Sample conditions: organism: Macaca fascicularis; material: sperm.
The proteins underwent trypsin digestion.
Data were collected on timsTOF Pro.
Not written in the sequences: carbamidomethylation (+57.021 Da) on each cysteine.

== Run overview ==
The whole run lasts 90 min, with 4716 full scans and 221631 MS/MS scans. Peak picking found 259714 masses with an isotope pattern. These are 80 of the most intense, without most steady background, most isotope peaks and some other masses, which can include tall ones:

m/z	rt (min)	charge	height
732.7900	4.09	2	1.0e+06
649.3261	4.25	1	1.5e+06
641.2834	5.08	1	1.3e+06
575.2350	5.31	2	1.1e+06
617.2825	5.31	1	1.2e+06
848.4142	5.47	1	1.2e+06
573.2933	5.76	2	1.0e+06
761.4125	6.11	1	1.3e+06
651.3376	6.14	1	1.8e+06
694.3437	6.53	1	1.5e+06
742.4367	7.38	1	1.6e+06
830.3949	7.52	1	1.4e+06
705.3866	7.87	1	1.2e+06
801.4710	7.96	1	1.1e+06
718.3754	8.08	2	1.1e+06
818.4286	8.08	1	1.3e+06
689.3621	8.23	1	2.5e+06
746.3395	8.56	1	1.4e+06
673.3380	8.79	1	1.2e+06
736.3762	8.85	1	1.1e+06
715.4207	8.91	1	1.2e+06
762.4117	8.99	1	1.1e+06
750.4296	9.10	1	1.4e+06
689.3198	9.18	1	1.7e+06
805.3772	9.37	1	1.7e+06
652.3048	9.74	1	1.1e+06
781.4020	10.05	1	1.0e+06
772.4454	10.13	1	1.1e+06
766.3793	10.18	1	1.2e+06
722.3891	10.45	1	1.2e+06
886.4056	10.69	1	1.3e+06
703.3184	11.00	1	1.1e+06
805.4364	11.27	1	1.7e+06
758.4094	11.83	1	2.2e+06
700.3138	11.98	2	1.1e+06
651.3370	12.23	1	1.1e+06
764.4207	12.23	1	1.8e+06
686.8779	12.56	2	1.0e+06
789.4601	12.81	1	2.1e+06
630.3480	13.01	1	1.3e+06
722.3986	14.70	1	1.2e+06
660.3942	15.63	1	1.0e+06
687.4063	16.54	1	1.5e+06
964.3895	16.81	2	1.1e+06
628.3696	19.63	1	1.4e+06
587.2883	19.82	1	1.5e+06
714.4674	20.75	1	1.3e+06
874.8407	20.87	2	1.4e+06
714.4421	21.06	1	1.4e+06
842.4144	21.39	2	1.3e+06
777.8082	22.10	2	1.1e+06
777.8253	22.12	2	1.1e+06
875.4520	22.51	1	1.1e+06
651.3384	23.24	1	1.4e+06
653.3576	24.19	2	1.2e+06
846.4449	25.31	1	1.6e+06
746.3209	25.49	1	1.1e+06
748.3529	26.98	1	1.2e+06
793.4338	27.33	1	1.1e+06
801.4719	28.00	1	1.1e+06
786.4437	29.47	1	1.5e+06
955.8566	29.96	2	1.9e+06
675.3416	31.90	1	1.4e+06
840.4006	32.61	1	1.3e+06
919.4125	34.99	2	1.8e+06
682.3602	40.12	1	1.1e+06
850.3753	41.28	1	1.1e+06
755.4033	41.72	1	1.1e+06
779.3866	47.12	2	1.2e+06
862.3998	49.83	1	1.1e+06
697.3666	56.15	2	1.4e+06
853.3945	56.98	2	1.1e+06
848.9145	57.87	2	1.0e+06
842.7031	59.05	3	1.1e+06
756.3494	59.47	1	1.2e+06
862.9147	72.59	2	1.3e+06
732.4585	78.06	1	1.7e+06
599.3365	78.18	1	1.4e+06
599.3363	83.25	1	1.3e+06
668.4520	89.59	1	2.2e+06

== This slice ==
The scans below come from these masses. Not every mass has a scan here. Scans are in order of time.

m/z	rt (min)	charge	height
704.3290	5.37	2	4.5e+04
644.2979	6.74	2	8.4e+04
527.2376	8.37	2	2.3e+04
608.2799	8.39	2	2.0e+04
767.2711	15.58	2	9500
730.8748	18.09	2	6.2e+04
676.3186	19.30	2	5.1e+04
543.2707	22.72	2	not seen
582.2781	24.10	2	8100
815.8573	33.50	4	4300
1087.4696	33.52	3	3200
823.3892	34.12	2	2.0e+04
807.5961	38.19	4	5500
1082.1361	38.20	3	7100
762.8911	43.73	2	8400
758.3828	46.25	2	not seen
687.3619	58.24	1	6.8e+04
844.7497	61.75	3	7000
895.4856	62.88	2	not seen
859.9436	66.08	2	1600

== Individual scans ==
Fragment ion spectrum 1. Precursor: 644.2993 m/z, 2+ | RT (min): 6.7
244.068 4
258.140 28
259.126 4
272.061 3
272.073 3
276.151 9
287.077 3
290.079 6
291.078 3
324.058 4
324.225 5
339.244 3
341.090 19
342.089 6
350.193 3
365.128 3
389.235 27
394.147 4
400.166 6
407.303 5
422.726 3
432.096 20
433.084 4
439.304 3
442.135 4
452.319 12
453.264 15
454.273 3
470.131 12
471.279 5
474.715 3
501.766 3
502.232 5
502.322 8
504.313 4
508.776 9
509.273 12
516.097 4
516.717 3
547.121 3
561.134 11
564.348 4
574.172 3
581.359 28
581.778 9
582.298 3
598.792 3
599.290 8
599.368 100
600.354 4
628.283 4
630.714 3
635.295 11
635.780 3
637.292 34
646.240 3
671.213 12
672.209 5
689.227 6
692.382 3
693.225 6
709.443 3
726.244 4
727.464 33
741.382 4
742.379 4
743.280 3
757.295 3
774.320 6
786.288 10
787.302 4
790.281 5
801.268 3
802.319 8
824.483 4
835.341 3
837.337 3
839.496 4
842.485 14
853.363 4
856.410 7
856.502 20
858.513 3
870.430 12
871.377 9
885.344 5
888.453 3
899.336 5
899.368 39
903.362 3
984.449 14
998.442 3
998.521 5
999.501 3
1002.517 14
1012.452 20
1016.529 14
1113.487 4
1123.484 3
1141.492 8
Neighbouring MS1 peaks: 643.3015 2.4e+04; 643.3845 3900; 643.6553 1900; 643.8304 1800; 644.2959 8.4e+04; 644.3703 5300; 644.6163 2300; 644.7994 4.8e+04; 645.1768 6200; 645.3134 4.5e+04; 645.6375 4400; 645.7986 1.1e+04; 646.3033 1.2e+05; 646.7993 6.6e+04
Explained peaks: y(5) at 599.368; b(7) at 899.368; y(6) at 727.464; y(5)-H2O at 581.359; y(2)-H2O at 258.140; y(3) at 389.235; y(7) at 856.502; b(8) at 1012.452; b(3) at 432.096; internal PLLE at 453.264; a(8) at 984.449; y(8) at 1016.529; internal KPLL at 452.319; b(5)-H2O at 671.213; b(4) at 561.134; precursor-H2O(2+) at 635.295; b(6) at 786.288; a(7) at 871.377; y(2) at 276.151; y(8)(2+) at 508.776; y(4) at 502.322; b(9) at 1141.492; b(5) at 689.227; internal CE at 290.079; y(8)-H2O at 998.521; internal PLL at 324.225; b(5)-NH3 at 672.209; y(7)-NH3 at 839.496; a(2) at 244.068; y(2)-NH3 at 259.126; a(9) at 1113.487; y(6)-H2O at 709.443; y(8)-NH3 at 999.501; b(9)-H2O at 1123.484; precursor-NH3(2+) at 635.780; b(2) at 272.073
Candidate: (-18.01)-ECCEKPLLEK
Confidence in the match: highly likely, 90%

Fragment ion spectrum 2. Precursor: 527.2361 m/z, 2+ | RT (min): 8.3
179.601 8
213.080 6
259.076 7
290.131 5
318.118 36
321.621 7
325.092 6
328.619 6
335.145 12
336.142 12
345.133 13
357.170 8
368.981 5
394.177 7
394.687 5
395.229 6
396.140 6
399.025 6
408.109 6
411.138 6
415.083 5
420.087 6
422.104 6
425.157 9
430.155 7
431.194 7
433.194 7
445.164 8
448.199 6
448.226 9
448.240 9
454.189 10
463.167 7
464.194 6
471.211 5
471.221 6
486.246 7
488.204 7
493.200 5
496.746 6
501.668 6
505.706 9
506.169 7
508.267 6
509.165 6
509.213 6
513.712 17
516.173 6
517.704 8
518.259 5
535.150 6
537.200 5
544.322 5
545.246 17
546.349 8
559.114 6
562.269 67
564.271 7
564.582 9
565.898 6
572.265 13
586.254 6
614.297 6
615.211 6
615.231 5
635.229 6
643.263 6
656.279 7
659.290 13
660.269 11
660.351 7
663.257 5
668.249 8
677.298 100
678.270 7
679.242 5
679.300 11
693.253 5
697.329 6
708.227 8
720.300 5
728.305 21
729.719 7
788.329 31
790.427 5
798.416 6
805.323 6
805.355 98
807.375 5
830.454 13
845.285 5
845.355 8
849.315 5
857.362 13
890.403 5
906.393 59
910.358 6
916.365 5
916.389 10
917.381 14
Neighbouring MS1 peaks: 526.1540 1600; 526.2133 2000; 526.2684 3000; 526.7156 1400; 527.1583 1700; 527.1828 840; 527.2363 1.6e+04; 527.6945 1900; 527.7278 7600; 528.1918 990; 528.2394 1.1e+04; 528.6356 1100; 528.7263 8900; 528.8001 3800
Explained peaks: y(5) at 677.298; y(6) at 805.355; y(4) at 562.269; y(7) at 906.393; y(2)-NH3 at 318.118; y(6)-NH3 at 788.329; y(4)-NH3 at 545.246; y(5)-H2O at 659.290; y(2) at 335.145; y(5)-NH3 at 660.269; y(3) at 448.226; y(6)-H2O(2+) at 394.177; internal QDNL at 471.211
Candidate: FTQDNLCR
Confidence in the match: almost certain, 99%

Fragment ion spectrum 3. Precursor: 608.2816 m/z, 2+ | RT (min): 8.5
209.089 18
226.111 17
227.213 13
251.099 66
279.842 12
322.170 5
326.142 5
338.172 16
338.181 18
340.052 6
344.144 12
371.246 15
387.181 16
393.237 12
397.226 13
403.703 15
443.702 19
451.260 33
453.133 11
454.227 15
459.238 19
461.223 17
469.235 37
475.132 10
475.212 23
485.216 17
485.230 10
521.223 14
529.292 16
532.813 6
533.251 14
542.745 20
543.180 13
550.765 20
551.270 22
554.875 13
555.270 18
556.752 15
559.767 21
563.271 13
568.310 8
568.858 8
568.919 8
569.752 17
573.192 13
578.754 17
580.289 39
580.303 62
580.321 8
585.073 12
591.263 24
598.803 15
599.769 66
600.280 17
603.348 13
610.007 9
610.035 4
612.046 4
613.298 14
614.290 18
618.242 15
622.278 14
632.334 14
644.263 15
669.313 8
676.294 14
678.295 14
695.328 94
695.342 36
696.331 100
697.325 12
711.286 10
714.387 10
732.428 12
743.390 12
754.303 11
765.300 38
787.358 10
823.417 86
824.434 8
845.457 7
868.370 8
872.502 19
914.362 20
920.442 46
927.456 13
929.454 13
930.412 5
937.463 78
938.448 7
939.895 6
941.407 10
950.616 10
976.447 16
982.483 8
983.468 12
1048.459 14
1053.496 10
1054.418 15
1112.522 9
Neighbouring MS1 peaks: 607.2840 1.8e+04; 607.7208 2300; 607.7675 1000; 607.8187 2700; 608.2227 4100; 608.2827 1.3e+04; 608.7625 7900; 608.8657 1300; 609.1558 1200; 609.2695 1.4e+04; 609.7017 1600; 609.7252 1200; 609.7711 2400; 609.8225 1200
Explained peaks: y(5) at 695.328; y(6) at 823.417; y(7) at 937.463; a(2) at 251.099; precursor-NH3(2+) at 599.769; y(4) at 580.303; y(7)-NH3 at 920.442; b(6) at 765.300; y(7)(2+) at 469.235; y(3) at 451.260; y(8)(2+) 13C at 551.270; y(8)(2+) at 550.765; y(2) at 338.181; y(6)-NH3(2+) at 403.703; b(5)-H2O at 618.242; b(8)(2+) at 521.223; y(5)-NH3 at 678.295; y(4)-NH3 at 563.271
Candidate: DYNKDEIYR
Confidence in the match: almost certain, 99%

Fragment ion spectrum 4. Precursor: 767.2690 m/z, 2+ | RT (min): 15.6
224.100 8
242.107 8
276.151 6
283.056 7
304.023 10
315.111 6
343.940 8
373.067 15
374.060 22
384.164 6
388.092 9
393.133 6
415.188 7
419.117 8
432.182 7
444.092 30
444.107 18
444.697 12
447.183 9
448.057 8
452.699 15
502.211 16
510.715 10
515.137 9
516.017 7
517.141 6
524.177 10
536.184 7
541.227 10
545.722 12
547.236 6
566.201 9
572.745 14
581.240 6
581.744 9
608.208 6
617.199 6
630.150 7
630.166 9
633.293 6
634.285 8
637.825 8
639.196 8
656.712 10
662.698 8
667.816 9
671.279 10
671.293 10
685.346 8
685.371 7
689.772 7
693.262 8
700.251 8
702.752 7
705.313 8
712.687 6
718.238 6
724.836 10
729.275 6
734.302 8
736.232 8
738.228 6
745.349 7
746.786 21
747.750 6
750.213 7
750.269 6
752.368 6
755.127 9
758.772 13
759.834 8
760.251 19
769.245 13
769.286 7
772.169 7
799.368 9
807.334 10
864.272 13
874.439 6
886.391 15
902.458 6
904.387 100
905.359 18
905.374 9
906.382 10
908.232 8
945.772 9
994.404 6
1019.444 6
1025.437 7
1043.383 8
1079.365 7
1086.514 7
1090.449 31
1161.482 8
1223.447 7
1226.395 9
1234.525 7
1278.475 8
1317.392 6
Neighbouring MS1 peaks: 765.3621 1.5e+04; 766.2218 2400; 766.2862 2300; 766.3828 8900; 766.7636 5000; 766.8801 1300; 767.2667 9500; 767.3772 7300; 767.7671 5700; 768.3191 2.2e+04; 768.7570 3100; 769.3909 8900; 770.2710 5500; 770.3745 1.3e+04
Explained peaks: nothing assigned
Candidate: no peptide assigned

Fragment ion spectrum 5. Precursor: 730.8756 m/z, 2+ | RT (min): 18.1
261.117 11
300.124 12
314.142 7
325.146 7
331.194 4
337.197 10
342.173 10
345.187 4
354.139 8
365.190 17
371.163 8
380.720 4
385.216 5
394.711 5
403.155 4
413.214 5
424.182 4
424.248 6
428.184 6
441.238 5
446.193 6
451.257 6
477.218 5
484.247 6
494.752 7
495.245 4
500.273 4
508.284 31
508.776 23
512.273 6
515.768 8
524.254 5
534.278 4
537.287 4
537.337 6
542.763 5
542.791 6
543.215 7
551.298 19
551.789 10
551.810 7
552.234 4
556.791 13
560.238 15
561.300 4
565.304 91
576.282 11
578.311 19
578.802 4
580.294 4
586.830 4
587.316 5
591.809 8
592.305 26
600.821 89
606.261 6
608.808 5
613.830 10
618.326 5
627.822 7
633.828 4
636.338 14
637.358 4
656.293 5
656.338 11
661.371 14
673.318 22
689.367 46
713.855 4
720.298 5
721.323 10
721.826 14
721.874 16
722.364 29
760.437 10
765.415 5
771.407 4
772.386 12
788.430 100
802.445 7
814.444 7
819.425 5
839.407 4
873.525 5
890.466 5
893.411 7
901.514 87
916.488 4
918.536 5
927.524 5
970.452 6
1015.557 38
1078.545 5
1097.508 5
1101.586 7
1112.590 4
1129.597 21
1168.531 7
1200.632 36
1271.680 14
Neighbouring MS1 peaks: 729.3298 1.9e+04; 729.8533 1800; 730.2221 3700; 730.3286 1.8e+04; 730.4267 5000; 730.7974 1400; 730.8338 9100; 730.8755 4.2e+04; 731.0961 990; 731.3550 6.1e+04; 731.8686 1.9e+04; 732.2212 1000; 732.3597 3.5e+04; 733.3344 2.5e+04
Explained peaks: b(8) at 788.430; b(11)(2+) at 565.304; b(12)(2+) at 600.821; b(9) at 901.514; b(7) at 689.367; b(10) at 1015.557; b(12) at 1200.632; b(10)(2+) at 508.284; precursor-NH3(2+) at 722.364; b(12)-NH3(2+) at 592.305; y(7) at 673.318; b(11) at 1129.597; b(4) at 365.190; precursor-H2O(2+) at 721.874; y(6) at 560.238; a(7) at 661.371; b(13)(2+) at 636.338; b(13) at 1271.680; b(11)-NH3(2+) at 556.791; y(8) at 772.386; b(6) at 576.282; b(14)-NH3(2+) at 656.338; y(3) at 261.117; a(8) at 760.437; a(4) at 337.197; internal INN at 342.173; internal NNAA at 371.163; b(12)-H2O(2+) at 591.809; b(13)-NH3(2+) at 627.822; y(6)-NH3 at 543.215; y(4)-H2O at 314.142; internal PNIVI at 537.337; y(5) at 446.193; b(9)(2+) at 451.257; internal PNIV at 424.248; y(7)-NH3 at 656.293; a(9) at 873.525; y(12)-NH3(2+) at 608.808; internal VINN at 441.238; b(7)(2+) at 345.187; b(8)-NH3 at 771.407
Candidate: VAGHPNIVINNAAGN
Confidence in the match: almost certain, 99%

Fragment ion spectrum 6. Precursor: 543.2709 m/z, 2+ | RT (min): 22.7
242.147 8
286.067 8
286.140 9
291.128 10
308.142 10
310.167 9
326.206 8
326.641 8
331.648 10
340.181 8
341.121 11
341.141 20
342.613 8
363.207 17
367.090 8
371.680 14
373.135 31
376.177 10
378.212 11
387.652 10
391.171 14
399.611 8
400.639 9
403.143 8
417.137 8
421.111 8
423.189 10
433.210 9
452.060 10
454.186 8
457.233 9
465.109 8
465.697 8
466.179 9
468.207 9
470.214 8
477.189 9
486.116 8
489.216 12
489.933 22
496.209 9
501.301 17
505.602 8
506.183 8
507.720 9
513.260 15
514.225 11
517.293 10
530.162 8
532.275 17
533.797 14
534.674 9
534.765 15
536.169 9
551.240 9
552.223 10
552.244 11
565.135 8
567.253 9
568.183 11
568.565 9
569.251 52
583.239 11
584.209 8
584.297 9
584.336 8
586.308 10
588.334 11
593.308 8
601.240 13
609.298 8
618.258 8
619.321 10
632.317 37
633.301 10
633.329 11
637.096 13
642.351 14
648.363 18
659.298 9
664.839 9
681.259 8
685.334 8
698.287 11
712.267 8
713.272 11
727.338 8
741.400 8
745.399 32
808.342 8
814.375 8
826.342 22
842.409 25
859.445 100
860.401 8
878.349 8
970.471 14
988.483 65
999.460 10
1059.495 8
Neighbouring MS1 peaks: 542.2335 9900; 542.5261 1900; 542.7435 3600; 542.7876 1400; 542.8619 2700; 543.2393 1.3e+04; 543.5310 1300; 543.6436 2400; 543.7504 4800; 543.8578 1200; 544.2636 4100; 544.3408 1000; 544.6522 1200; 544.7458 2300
Explained peaks: y(7) at 859.445; y(8) at 988.483; b(5) at 569.251; y(5) at 632.317; y(6) at 745.399; y(7)-NH3 at 842.409; b(7) at 826.342; b(3) at 341.141; precursor-NH3(2+) at 534.765; y(8)-H2O at 970.471; b(6) at 698.287; y(4) at 517.293; b(5)-NH3 at 552.223; b(5)-H2O at 551.240; b(7)-H2O at 808.342; b(6)-NH3 at 681.259
Candidate: PENLDEQIK
Confidence in the match: almost certain, 99%

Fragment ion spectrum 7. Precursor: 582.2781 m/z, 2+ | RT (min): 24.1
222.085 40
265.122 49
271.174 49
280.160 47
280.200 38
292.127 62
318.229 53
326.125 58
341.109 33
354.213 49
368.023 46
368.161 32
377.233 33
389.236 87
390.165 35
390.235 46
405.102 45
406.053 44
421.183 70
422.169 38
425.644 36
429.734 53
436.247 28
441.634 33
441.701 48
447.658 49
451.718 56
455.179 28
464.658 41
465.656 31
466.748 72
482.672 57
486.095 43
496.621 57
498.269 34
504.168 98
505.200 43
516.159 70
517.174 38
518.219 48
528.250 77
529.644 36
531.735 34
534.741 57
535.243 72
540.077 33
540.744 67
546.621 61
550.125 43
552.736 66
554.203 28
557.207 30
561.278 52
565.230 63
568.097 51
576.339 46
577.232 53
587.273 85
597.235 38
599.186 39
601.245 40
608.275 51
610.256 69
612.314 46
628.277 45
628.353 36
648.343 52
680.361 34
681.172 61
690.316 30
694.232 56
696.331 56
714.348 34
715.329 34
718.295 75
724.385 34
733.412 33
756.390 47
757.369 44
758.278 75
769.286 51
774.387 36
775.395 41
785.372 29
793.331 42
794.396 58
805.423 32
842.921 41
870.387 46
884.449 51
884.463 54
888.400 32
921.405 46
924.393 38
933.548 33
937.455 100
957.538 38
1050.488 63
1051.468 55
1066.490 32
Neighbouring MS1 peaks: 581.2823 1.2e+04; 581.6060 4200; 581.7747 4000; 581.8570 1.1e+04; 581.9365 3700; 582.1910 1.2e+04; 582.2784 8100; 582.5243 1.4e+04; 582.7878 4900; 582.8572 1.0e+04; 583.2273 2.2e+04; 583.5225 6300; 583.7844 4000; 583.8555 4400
Explained peaks: y(7) at 937.455; y(3) at 389.236; b(4) at 518.219; y(6)-H2O at 756.390; b(7)-H2O at 870.387; y(6)-NH3 at 757.369; y(6) at 774.387; b(3) at 390.165; y(8) at 1066.490; b(7) at 888.400
Candidate: PEYQQELEK
Confidence in the match: more likely than not, 70%
Close rivals: anything else [less likely, 30%]

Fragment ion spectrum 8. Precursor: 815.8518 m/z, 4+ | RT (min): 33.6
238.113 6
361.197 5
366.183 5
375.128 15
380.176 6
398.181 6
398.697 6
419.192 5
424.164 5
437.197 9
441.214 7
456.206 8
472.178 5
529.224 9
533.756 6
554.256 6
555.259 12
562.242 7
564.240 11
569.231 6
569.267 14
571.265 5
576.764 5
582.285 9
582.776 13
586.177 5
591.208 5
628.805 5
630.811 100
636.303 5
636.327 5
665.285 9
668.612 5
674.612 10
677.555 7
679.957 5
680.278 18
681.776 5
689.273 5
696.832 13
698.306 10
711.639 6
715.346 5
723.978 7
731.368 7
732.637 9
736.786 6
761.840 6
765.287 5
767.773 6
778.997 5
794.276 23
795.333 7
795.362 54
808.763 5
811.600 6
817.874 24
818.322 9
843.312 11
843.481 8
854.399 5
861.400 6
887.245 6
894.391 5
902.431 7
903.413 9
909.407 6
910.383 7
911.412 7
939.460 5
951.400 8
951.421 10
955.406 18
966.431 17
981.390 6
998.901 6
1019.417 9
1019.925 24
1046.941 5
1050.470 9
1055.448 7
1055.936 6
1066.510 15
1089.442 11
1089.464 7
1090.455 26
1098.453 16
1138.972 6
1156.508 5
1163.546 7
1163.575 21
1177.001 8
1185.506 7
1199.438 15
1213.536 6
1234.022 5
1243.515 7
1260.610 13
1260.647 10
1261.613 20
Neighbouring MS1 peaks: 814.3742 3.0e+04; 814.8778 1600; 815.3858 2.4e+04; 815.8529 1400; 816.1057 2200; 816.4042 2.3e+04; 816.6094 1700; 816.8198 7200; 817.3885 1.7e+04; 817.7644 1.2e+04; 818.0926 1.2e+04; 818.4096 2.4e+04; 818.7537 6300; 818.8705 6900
Explained peaks: y(7) at 795.362; y(9) at 966.431; b(19)(2+) at 1098.453; y(5) at 569.267; b(7) at 843.312; y(6) at 698.306; b(9)(2+) at 529.224; b(17)(2+) at 1019.417; b(6)-H2O at 665.285; b(19)(3+) at 732.637; b(19)-H2O(2+) at 1089.464; y(7)-CH4SO at 731.368; y(3) at 441.214; y(9)-CH4SO at 902.431; y(7)(2+) at 398.181; precursor-NH3(4+) at 811.600; b(20)-H2O(2+) at 1138.972; b(13)(2+) at 761.840; y(8) at 909.407; y(7)-CH4SO(2+) at 366.183; b(17)(3+) at 679.957; y(11)(2+) at 576.764
Candidate: LHCNSACLTNTIHCPEEASVGNPEGAFM(+15.99)K
Confidence in the match: highly likely, 85%
Close rivals: anything else [less likely, 15%]

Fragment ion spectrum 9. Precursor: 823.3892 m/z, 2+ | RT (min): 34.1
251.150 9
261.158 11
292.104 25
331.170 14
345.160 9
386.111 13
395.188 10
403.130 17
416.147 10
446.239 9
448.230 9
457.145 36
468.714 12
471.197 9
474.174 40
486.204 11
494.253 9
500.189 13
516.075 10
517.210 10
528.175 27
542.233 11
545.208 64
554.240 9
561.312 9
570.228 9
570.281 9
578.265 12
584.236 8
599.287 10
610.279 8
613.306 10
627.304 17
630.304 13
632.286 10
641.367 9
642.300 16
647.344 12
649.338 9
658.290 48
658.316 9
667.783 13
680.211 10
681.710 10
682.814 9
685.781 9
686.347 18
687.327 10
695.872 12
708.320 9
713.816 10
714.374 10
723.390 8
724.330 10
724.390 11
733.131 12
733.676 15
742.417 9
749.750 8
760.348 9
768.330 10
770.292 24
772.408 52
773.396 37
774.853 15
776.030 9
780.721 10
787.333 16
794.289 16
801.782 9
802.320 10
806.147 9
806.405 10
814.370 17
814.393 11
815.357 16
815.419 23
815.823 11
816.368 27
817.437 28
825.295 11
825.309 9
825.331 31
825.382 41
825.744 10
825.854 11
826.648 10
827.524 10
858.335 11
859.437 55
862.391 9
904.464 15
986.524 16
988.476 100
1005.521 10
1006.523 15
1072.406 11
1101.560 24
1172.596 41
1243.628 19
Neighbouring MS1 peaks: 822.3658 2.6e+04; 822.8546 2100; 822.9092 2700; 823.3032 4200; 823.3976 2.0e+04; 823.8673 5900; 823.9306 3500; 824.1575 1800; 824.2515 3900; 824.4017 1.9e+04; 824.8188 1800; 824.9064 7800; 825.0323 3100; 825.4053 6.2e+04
Explained peaks: y(8) at 988.476; b(6) at 545.208; y(7) at 859.437; y(6) at 772.408; b(7) at 658.290; y(10) at 1172.596; b(5) at 474.174; b(5)-NH3 at 457.145; y(9) at 1101.560; y(11) at 1243.628; y(12)(2+) at 686.347; b(8) at 787.333; b(4)-NH3 at 386.111; a(6) at 517.210; y(3) at 448.230; y(4) at 561.312
Candidate: CGGQAAIESPNLCLR
Confidence in the match: almost certain, 99%

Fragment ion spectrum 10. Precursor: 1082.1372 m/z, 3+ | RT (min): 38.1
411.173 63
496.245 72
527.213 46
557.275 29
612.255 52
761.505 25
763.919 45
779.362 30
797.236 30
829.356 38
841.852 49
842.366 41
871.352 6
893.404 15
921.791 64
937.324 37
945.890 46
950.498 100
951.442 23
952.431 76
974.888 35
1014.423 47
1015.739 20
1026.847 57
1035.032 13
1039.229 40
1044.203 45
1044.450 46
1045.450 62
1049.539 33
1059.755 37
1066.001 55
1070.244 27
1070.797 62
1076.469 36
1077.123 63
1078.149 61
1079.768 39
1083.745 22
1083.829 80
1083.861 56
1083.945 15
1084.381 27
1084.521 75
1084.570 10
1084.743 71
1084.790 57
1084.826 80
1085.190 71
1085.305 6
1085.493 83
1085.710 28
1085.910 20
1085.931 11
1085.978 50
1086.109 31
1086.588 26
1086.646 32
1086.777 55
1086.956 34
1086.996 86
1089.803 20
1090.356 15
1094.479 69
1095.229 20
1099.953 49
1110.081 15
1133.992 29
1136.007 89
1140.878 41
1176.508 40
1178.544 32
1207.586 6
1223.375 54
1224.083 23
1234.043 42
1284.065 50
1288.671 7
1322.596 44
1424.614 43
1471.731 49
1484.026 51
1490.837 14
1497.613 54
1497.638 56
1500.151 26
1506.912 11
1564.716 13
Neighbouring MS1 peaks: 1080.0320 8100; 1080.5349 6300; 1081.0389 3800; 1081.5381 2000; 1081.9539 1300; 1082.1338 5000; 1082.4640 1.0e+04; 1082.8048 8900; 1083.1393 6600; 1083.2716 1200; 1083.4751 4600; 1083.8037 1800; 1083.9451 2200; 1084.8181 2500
Explained peaks: y(21)-H2O(2+) at 1136.007; y(20)-H2O(2+) at 1085.493; y(4) at 496.245; y(20)(2+) at 1094.479; b(3) at 411.173; y(27)(2+) at 1497.638; b(5) at 612.255; y(20)-NH3(2+) at 1085.978; b(14)(2+) at 841.852; b(16)-H2O(2+) at 945.890; b(21)(2+) at 1176.508; precursor-NH3(3+) at 1076.469; y(7) at 779.362; y(8) at 893.404; y(12) at 1207.586
Candidate: LHCNSACLTNTIHCPEEASVGNPEGAFMK
Confidence in the match: less likely, 35%
Close rivals: LHCNTACLTNSIHCPEEASVGNPEGAFMK [less likely, 10%]; anything else [about even, 55%]
Another sequence also explains some of the peaks.

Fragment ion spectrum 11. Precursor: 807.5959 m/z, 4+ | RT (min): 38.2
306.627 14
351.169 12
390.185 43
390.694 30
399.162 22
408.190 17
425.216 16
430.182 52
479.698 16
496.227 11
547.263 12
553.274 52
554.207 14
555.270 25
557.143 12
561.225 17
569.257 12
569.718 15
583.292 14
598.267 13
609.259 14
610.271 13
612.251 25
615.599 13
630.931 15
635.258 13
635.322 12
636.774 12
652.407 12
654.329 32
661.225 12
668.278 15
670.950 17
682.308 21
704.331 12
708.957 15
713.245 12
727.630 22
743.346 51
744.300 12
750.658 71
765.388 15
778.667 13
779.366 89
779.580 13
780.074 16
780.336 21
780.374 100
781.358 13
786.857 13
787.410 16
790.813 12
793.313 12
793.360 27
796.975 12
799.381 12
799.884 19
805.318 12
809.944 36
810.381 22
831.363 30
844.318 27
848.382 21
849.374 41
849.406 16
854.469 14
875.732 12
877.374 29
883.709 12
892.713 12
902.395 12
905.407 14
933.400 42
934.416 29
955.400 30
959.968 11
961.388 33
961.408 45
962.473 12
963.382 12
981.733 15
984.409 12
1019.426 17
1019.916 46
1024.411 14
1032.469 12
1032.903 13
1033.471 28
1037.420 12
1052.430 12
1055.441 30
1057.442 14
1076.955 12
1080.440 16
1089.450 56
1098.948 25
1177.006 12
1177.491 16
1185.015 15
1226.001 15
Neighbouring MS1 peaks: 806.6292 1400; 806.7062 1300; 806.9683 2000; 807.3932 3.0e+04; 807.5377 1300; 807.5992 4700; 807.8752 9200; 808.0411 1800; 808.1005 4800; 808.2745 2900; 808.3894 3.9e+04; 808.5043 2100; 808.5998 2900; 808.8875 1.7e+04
Explained peaks: y(7) at 779.366; b(19)-H2O(2+) at 1089.450; y(5) at 553.274; y(8)-NH3(2+) at 430.182; y(7)(2+) at 390.185; y(9) at 933.400; b(5) at 612.251; y(6) at 682.308; b(17)(2+) at 1019.426; y(3)-NH3 at 408.190; y(3) at 425.216; b(5)(2+) at 306.627; b(9) at 1057.442; y(10) at 1032.469; b(11)(2+) at 636.774; y(20)-H2O(2+) at 1076.955
Candidate: LHCNSACLTNTIHCPEEASVGN(-17.03)PEGAFMK
Confidence in the match: about even, 40%
Close rivals: anything else [about even, 60%]

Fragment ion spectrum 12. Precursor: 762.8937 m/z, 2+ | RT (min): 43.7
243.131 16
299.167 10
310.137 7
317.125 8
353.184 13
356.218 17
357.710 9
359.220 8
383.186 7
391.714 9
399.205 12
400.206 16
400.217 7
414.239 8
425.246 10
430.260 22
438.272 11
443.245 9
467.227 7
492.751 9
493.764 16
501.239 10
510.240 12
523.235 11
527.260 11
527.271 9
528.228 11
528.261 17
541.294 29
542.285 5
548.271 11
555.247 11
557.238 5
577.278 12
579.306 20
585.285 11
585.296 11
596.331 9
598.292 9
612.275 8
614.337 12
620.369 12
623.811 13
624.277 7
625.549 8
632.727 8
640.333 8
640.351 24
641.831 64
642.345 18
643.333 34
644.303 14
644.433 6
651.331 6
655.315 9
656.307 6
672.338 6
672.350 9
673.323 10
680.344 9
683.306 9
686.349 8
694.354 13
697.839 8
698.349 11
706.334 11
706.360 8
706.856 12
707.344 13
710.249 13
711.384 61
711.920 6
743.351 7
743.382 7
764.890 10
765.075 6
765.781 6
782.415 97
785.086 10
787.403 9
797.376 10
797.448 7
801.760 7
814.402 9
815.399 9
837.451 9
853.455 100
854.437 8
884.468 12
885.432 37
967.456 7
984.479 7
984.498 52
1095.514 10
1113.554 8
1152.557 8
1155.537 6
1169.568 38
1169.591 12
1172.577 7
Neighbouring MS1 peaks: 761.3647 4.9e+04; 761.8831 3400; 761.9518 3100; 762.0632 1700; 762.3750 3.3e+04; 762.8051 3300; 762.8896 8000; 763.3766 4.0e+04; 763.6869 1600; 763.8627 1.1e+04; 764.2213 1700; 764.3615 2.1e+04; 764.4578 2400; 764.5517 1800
Explained peaks: y(8) at 853.455; y(7) at 782.415; y(12)(2+) at 641.831; y(6) at 711.384; y(9) at 984.498; b(9) at 885.432; b(5) at 541.294; y(5) at 640.351; b(3) at 356.218; b(2) at 243.131; y(6)-NH3 at 694.354; y(3) at 399.205; y(4)-NH3 at 510.240; y(13)(2+) 13C at 706.856; y(11) at 1169.591; y(11)(2+) at 585.296; y(10)-NH3(2+) at 548.271; y(10)-NH3 at 1095.514; internal LGQ at 299.167; b(8)-NH3 at 797.376; y(4) at 527.271; b(6)-NH3 at 655.315; b(8) 13C at 815.399; y(7)(2+) at 391.714; y(9)(2+) at 492.751; b(8) at 814.402; y(11)-NH3 at 1152.557; y(13)-NH3(2+) at 697.839; internal GQM at 317.125; y(13)(2+) at 706.360; b(7) at 743.382; y(9)-NH3 at 967.456; internal ALQS at 400.217; b(6) at 672.338
Candidate: IELGQMAAALQSHR
Confidence in the match: almost certain, 99%

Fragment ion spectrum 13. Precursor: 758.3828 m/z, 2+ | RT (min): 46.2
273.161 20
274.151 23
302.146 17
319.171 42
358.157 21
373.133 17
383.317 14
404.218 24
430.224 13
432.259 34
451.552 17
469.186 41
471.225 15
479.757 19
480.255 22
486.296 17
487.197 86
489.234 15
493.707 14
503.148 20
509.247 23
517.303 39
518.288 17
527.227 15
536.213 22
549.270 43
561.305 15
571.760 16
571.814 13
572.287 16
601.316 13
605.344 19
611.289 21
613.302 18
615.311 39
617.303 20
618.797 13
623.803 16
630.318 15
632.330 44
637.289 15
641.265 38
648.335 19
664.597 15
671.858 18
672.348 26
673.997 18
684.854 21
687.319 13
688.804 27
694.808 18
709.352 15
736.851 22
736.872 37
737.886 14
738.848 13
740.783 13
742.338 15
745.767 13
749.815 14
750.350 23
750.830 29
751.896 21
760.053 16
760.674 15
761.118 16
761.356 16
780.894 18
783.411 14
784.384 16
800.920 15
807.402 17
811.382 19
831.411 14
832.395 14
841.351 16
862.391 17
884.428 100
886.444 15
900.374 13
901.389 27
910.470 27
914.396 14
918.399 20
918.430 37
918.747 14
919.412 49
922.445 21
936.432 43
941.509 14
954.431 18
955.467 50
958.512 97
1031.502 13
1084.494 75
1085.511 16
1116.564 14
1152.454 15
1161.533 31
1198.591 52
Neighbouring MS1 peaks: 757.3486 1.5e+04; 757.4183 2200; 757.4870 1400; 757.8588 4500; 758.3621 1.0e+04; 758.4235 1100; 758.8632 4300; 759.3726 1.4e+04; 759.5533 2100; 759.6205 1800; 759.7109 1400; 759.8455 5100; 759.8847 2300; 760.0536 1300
Explained peaks: y(8) at 884.428; y(10) at 1084.494; y(9) at 955.467; b(5) at 632.330; b(2) at 319.171; b(5)-NH3 at 615.311; b(3) at 432.259; y(6) at 672.348; y(12)(2+) at 684.854; y(4) at 486.296; b(2)-NH3 at 302.146; b(10)-NH3(2+) at 571.760; b(4) at 561.305; y(5) at 601.316
Candidate: FK(+43.01)LEAPDADELPK
Confidence in the match: highly likely, 90%

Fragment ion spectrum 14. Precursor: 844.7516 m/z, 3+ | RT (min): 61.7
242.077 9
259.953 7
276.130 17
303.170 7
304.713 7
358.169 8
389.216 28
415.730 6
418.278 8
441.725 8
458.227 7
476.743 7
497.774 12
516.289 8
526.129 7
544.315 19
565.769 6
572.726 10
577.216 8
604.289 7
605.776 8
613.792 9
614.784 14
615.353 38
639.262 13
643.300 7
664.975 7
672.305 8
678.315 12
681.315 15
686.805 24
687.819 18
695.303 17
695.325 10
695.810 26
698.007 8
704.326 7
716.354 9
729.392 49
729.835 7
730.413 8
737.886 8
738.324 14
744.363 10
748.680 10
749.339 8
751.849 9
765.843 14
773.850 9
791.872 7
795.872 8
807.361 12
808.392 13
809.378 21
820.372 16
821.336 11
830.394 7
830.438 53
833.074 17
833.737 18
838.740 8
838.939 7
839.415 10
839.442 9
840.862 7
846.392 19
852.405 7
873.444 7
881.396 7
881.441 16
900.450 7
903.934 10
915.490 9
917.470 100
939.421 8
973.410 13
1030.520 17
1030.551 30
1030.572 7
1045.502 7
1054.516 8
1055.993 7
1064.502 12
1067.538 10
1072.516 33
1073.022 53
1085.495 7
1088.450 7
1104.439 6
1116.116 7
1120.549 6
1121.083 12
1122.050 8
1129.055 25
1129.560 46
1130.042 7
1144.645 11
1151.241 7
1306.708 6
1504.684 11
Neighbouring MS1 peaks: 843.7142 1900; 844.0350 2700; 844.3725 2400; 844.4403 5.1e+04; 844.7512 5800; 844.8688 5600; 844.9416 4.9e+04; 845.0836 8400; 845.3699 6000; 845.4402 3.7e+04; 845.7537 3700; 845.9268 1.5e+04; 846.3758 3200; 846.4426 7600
Explained peaks: y(8) at 917.470; y(18)(2+) 13C at 1073.022; y(7) at 830.438; y(6) at 729.392; y(19)(2+) 13C at 1129.560; y(5) at 615.353; y(18)(2+) at 1072.516; b(3) at 389.216; y(19)(2+) at 1129.055; b(11)-NH3(2+) at 686.805; y(4) at 544.315; b(2) at 276.130; b(13)(2+) at 808.392; b(11)(2+) at 695.325; b(10)(2+) at 613.792; b(12)(2+) at 751.849; precursor-H2O(3+) at 838.740; y(2) at 303.170; y(9) at 1030.572; y(15)(2+) at 873.444; y(8)-NH3 at 900.450; y(19)-NH3(2+) at 1120.549; y(11) at 1306.708; y(7)(2+) at 415.730
Candidate: FQLPDWHTNSYLLSTNAQLQR
Confidence in the match: almost certain, 99%

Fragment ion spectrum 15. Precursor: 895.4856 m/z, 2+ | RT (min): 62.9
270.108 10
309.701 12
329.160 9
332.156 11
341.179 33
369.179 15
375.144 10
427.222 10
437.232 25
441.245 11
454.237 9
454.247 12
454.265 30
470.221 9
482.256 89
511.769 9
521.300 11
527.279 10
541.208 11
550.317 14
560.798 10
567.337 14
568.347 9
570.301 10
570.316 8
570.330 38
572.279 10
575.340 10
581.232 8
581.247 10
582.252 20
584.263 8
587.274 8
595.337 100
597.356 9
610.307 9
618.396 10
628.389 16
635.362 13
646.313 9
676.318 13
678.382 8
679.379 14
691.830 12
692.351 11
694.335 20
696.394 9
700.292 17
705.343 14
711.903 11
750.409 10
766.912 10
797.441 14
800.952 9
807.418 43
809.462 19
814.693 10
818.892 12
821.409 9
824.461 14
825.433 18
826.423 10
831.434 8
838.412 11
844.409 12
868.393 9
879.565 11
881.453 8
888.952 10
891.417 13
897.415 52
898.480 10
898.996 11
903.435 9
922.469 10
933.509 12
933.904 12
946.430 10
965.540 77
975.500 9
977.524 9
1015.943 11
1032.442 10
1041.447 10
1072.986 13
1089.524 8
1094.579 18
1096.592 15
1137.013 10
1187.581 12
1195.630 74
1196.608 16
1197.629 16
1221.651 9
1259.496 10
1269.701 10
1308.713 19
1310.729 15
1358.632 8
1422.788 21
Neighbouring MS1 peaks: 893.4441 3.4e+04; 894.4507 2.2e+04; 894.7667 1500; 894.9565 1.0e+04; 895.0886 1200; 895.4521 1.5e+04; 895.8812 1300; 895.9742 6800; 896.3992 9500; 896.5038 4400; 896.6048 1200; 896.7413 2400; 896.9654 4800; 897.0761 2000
Explained peaks: b(6) at 595.337; b(5) at 482.256; y(9) at 965.540; y(11) at 1195.630; b(8)-H2O at 807.418; y(5) at 570.330; a(4) at 341.179; y(15)(2+) at 809.462; y(12) at 1308.713; y(10) at 1094.579; b(8) at 825.433; b(4) at 369.179; y(7) at 797.441; b(9) at 922.469; b(3) at 270.108; y(15)-NH3(2+) at 800.952; b(10)-H2O at 975.500; b(7) at 696.394; b(7)-H2O at 678.382
Candidate: DGPVLITEPALNPLANR
Confidence in the match: almost certain, 99%

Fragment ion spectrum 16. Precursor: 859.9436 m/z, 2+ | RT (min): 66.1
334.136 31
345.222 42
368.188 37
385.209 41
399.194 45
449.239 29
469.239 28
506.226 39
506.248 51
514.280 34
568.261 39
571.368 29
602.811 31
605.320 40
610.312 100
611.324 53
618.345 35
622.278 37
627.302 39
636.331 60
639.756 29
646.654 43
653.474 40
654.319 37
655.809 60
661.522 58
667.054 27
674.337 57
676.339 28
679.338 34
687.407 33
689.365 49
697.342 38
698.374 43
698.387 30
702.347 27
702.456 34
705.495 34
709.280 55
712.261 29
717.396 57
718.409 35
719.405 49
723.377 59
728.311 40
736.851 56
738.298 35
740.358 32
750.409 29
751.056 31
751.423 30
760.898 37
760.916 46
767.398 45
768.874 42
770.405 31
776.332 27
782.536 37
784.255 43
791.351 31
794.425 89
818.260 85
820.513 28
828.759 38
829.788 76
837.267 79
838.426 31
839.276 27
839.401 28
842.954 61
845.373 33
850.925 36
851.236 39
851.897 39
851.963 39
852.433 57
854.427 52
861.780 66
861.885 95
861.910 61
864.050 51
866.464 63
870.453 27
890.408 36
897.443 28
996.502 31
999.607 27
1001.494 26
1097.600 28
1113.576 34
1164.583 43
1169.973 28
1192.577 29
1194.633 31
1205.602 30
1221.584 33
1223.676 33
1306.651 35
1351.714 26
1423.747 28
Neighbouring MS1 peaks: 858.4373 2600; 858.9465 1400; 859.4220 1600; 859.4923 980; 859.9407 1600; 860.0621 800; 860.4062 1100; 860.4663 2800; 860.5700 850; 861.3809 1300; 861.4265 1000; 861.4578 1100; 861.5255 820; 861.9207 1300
Explained peaks: b(7) at 610.312; b(9) at 794.425; y(8) at 854.427; y(6) at 654.319; b(5) at 368.188; y(10) at 996.502; y(13) at 1351.714
Candidate: GPAAAELLAATVSTGFSR
Confidence in the match: less likely, 30%
Close rivals: anything else [more likely than not, 70%]

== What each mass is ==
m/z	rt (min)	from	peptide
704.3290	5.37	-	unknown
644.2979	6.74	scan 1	(-18.01)-ECCEKPLLEK
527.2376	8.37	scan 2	FTQDNLCR
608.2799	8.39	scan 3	DYNKDEIYR
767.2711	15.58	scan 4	unknown
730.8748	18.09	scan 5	VAGHPNIVINNAAGN
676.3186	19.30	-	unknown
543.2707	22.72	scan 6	PENLDEQIK
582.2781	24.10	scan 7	PEYQQELEK (uncertain)
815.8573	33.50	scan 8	LHCNSACLTNTIHCPEEASVGNPEGAFM(+15.99)K
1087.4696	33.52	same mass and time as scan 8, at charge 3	LHCNSACLTNTIHCPEEASVGNPEGAFM(+15.99)K
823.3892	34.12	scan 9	CGGQAAIESPNLCLR
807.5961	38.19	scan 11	LHCNSACLTNTIHCPEEASVGN(-17.03)PEGAFMK (only a guess)
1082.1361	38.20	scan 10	LHCNSACLTNTIHCPEEASVGNPEGAFMK (only a guess)
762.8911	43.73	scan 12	IELGQMAAALQSHR
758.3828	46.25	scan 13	FK(+43.01)LEAPDADELPK
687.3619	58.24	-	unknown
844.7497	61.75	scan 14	FQLPDWHTNSYLLSTNAQLQR
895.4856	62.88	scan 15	DGPVLITEPALNPLANR
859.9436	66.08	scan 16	GPAAAELLAATVSTGFSR (only a guess)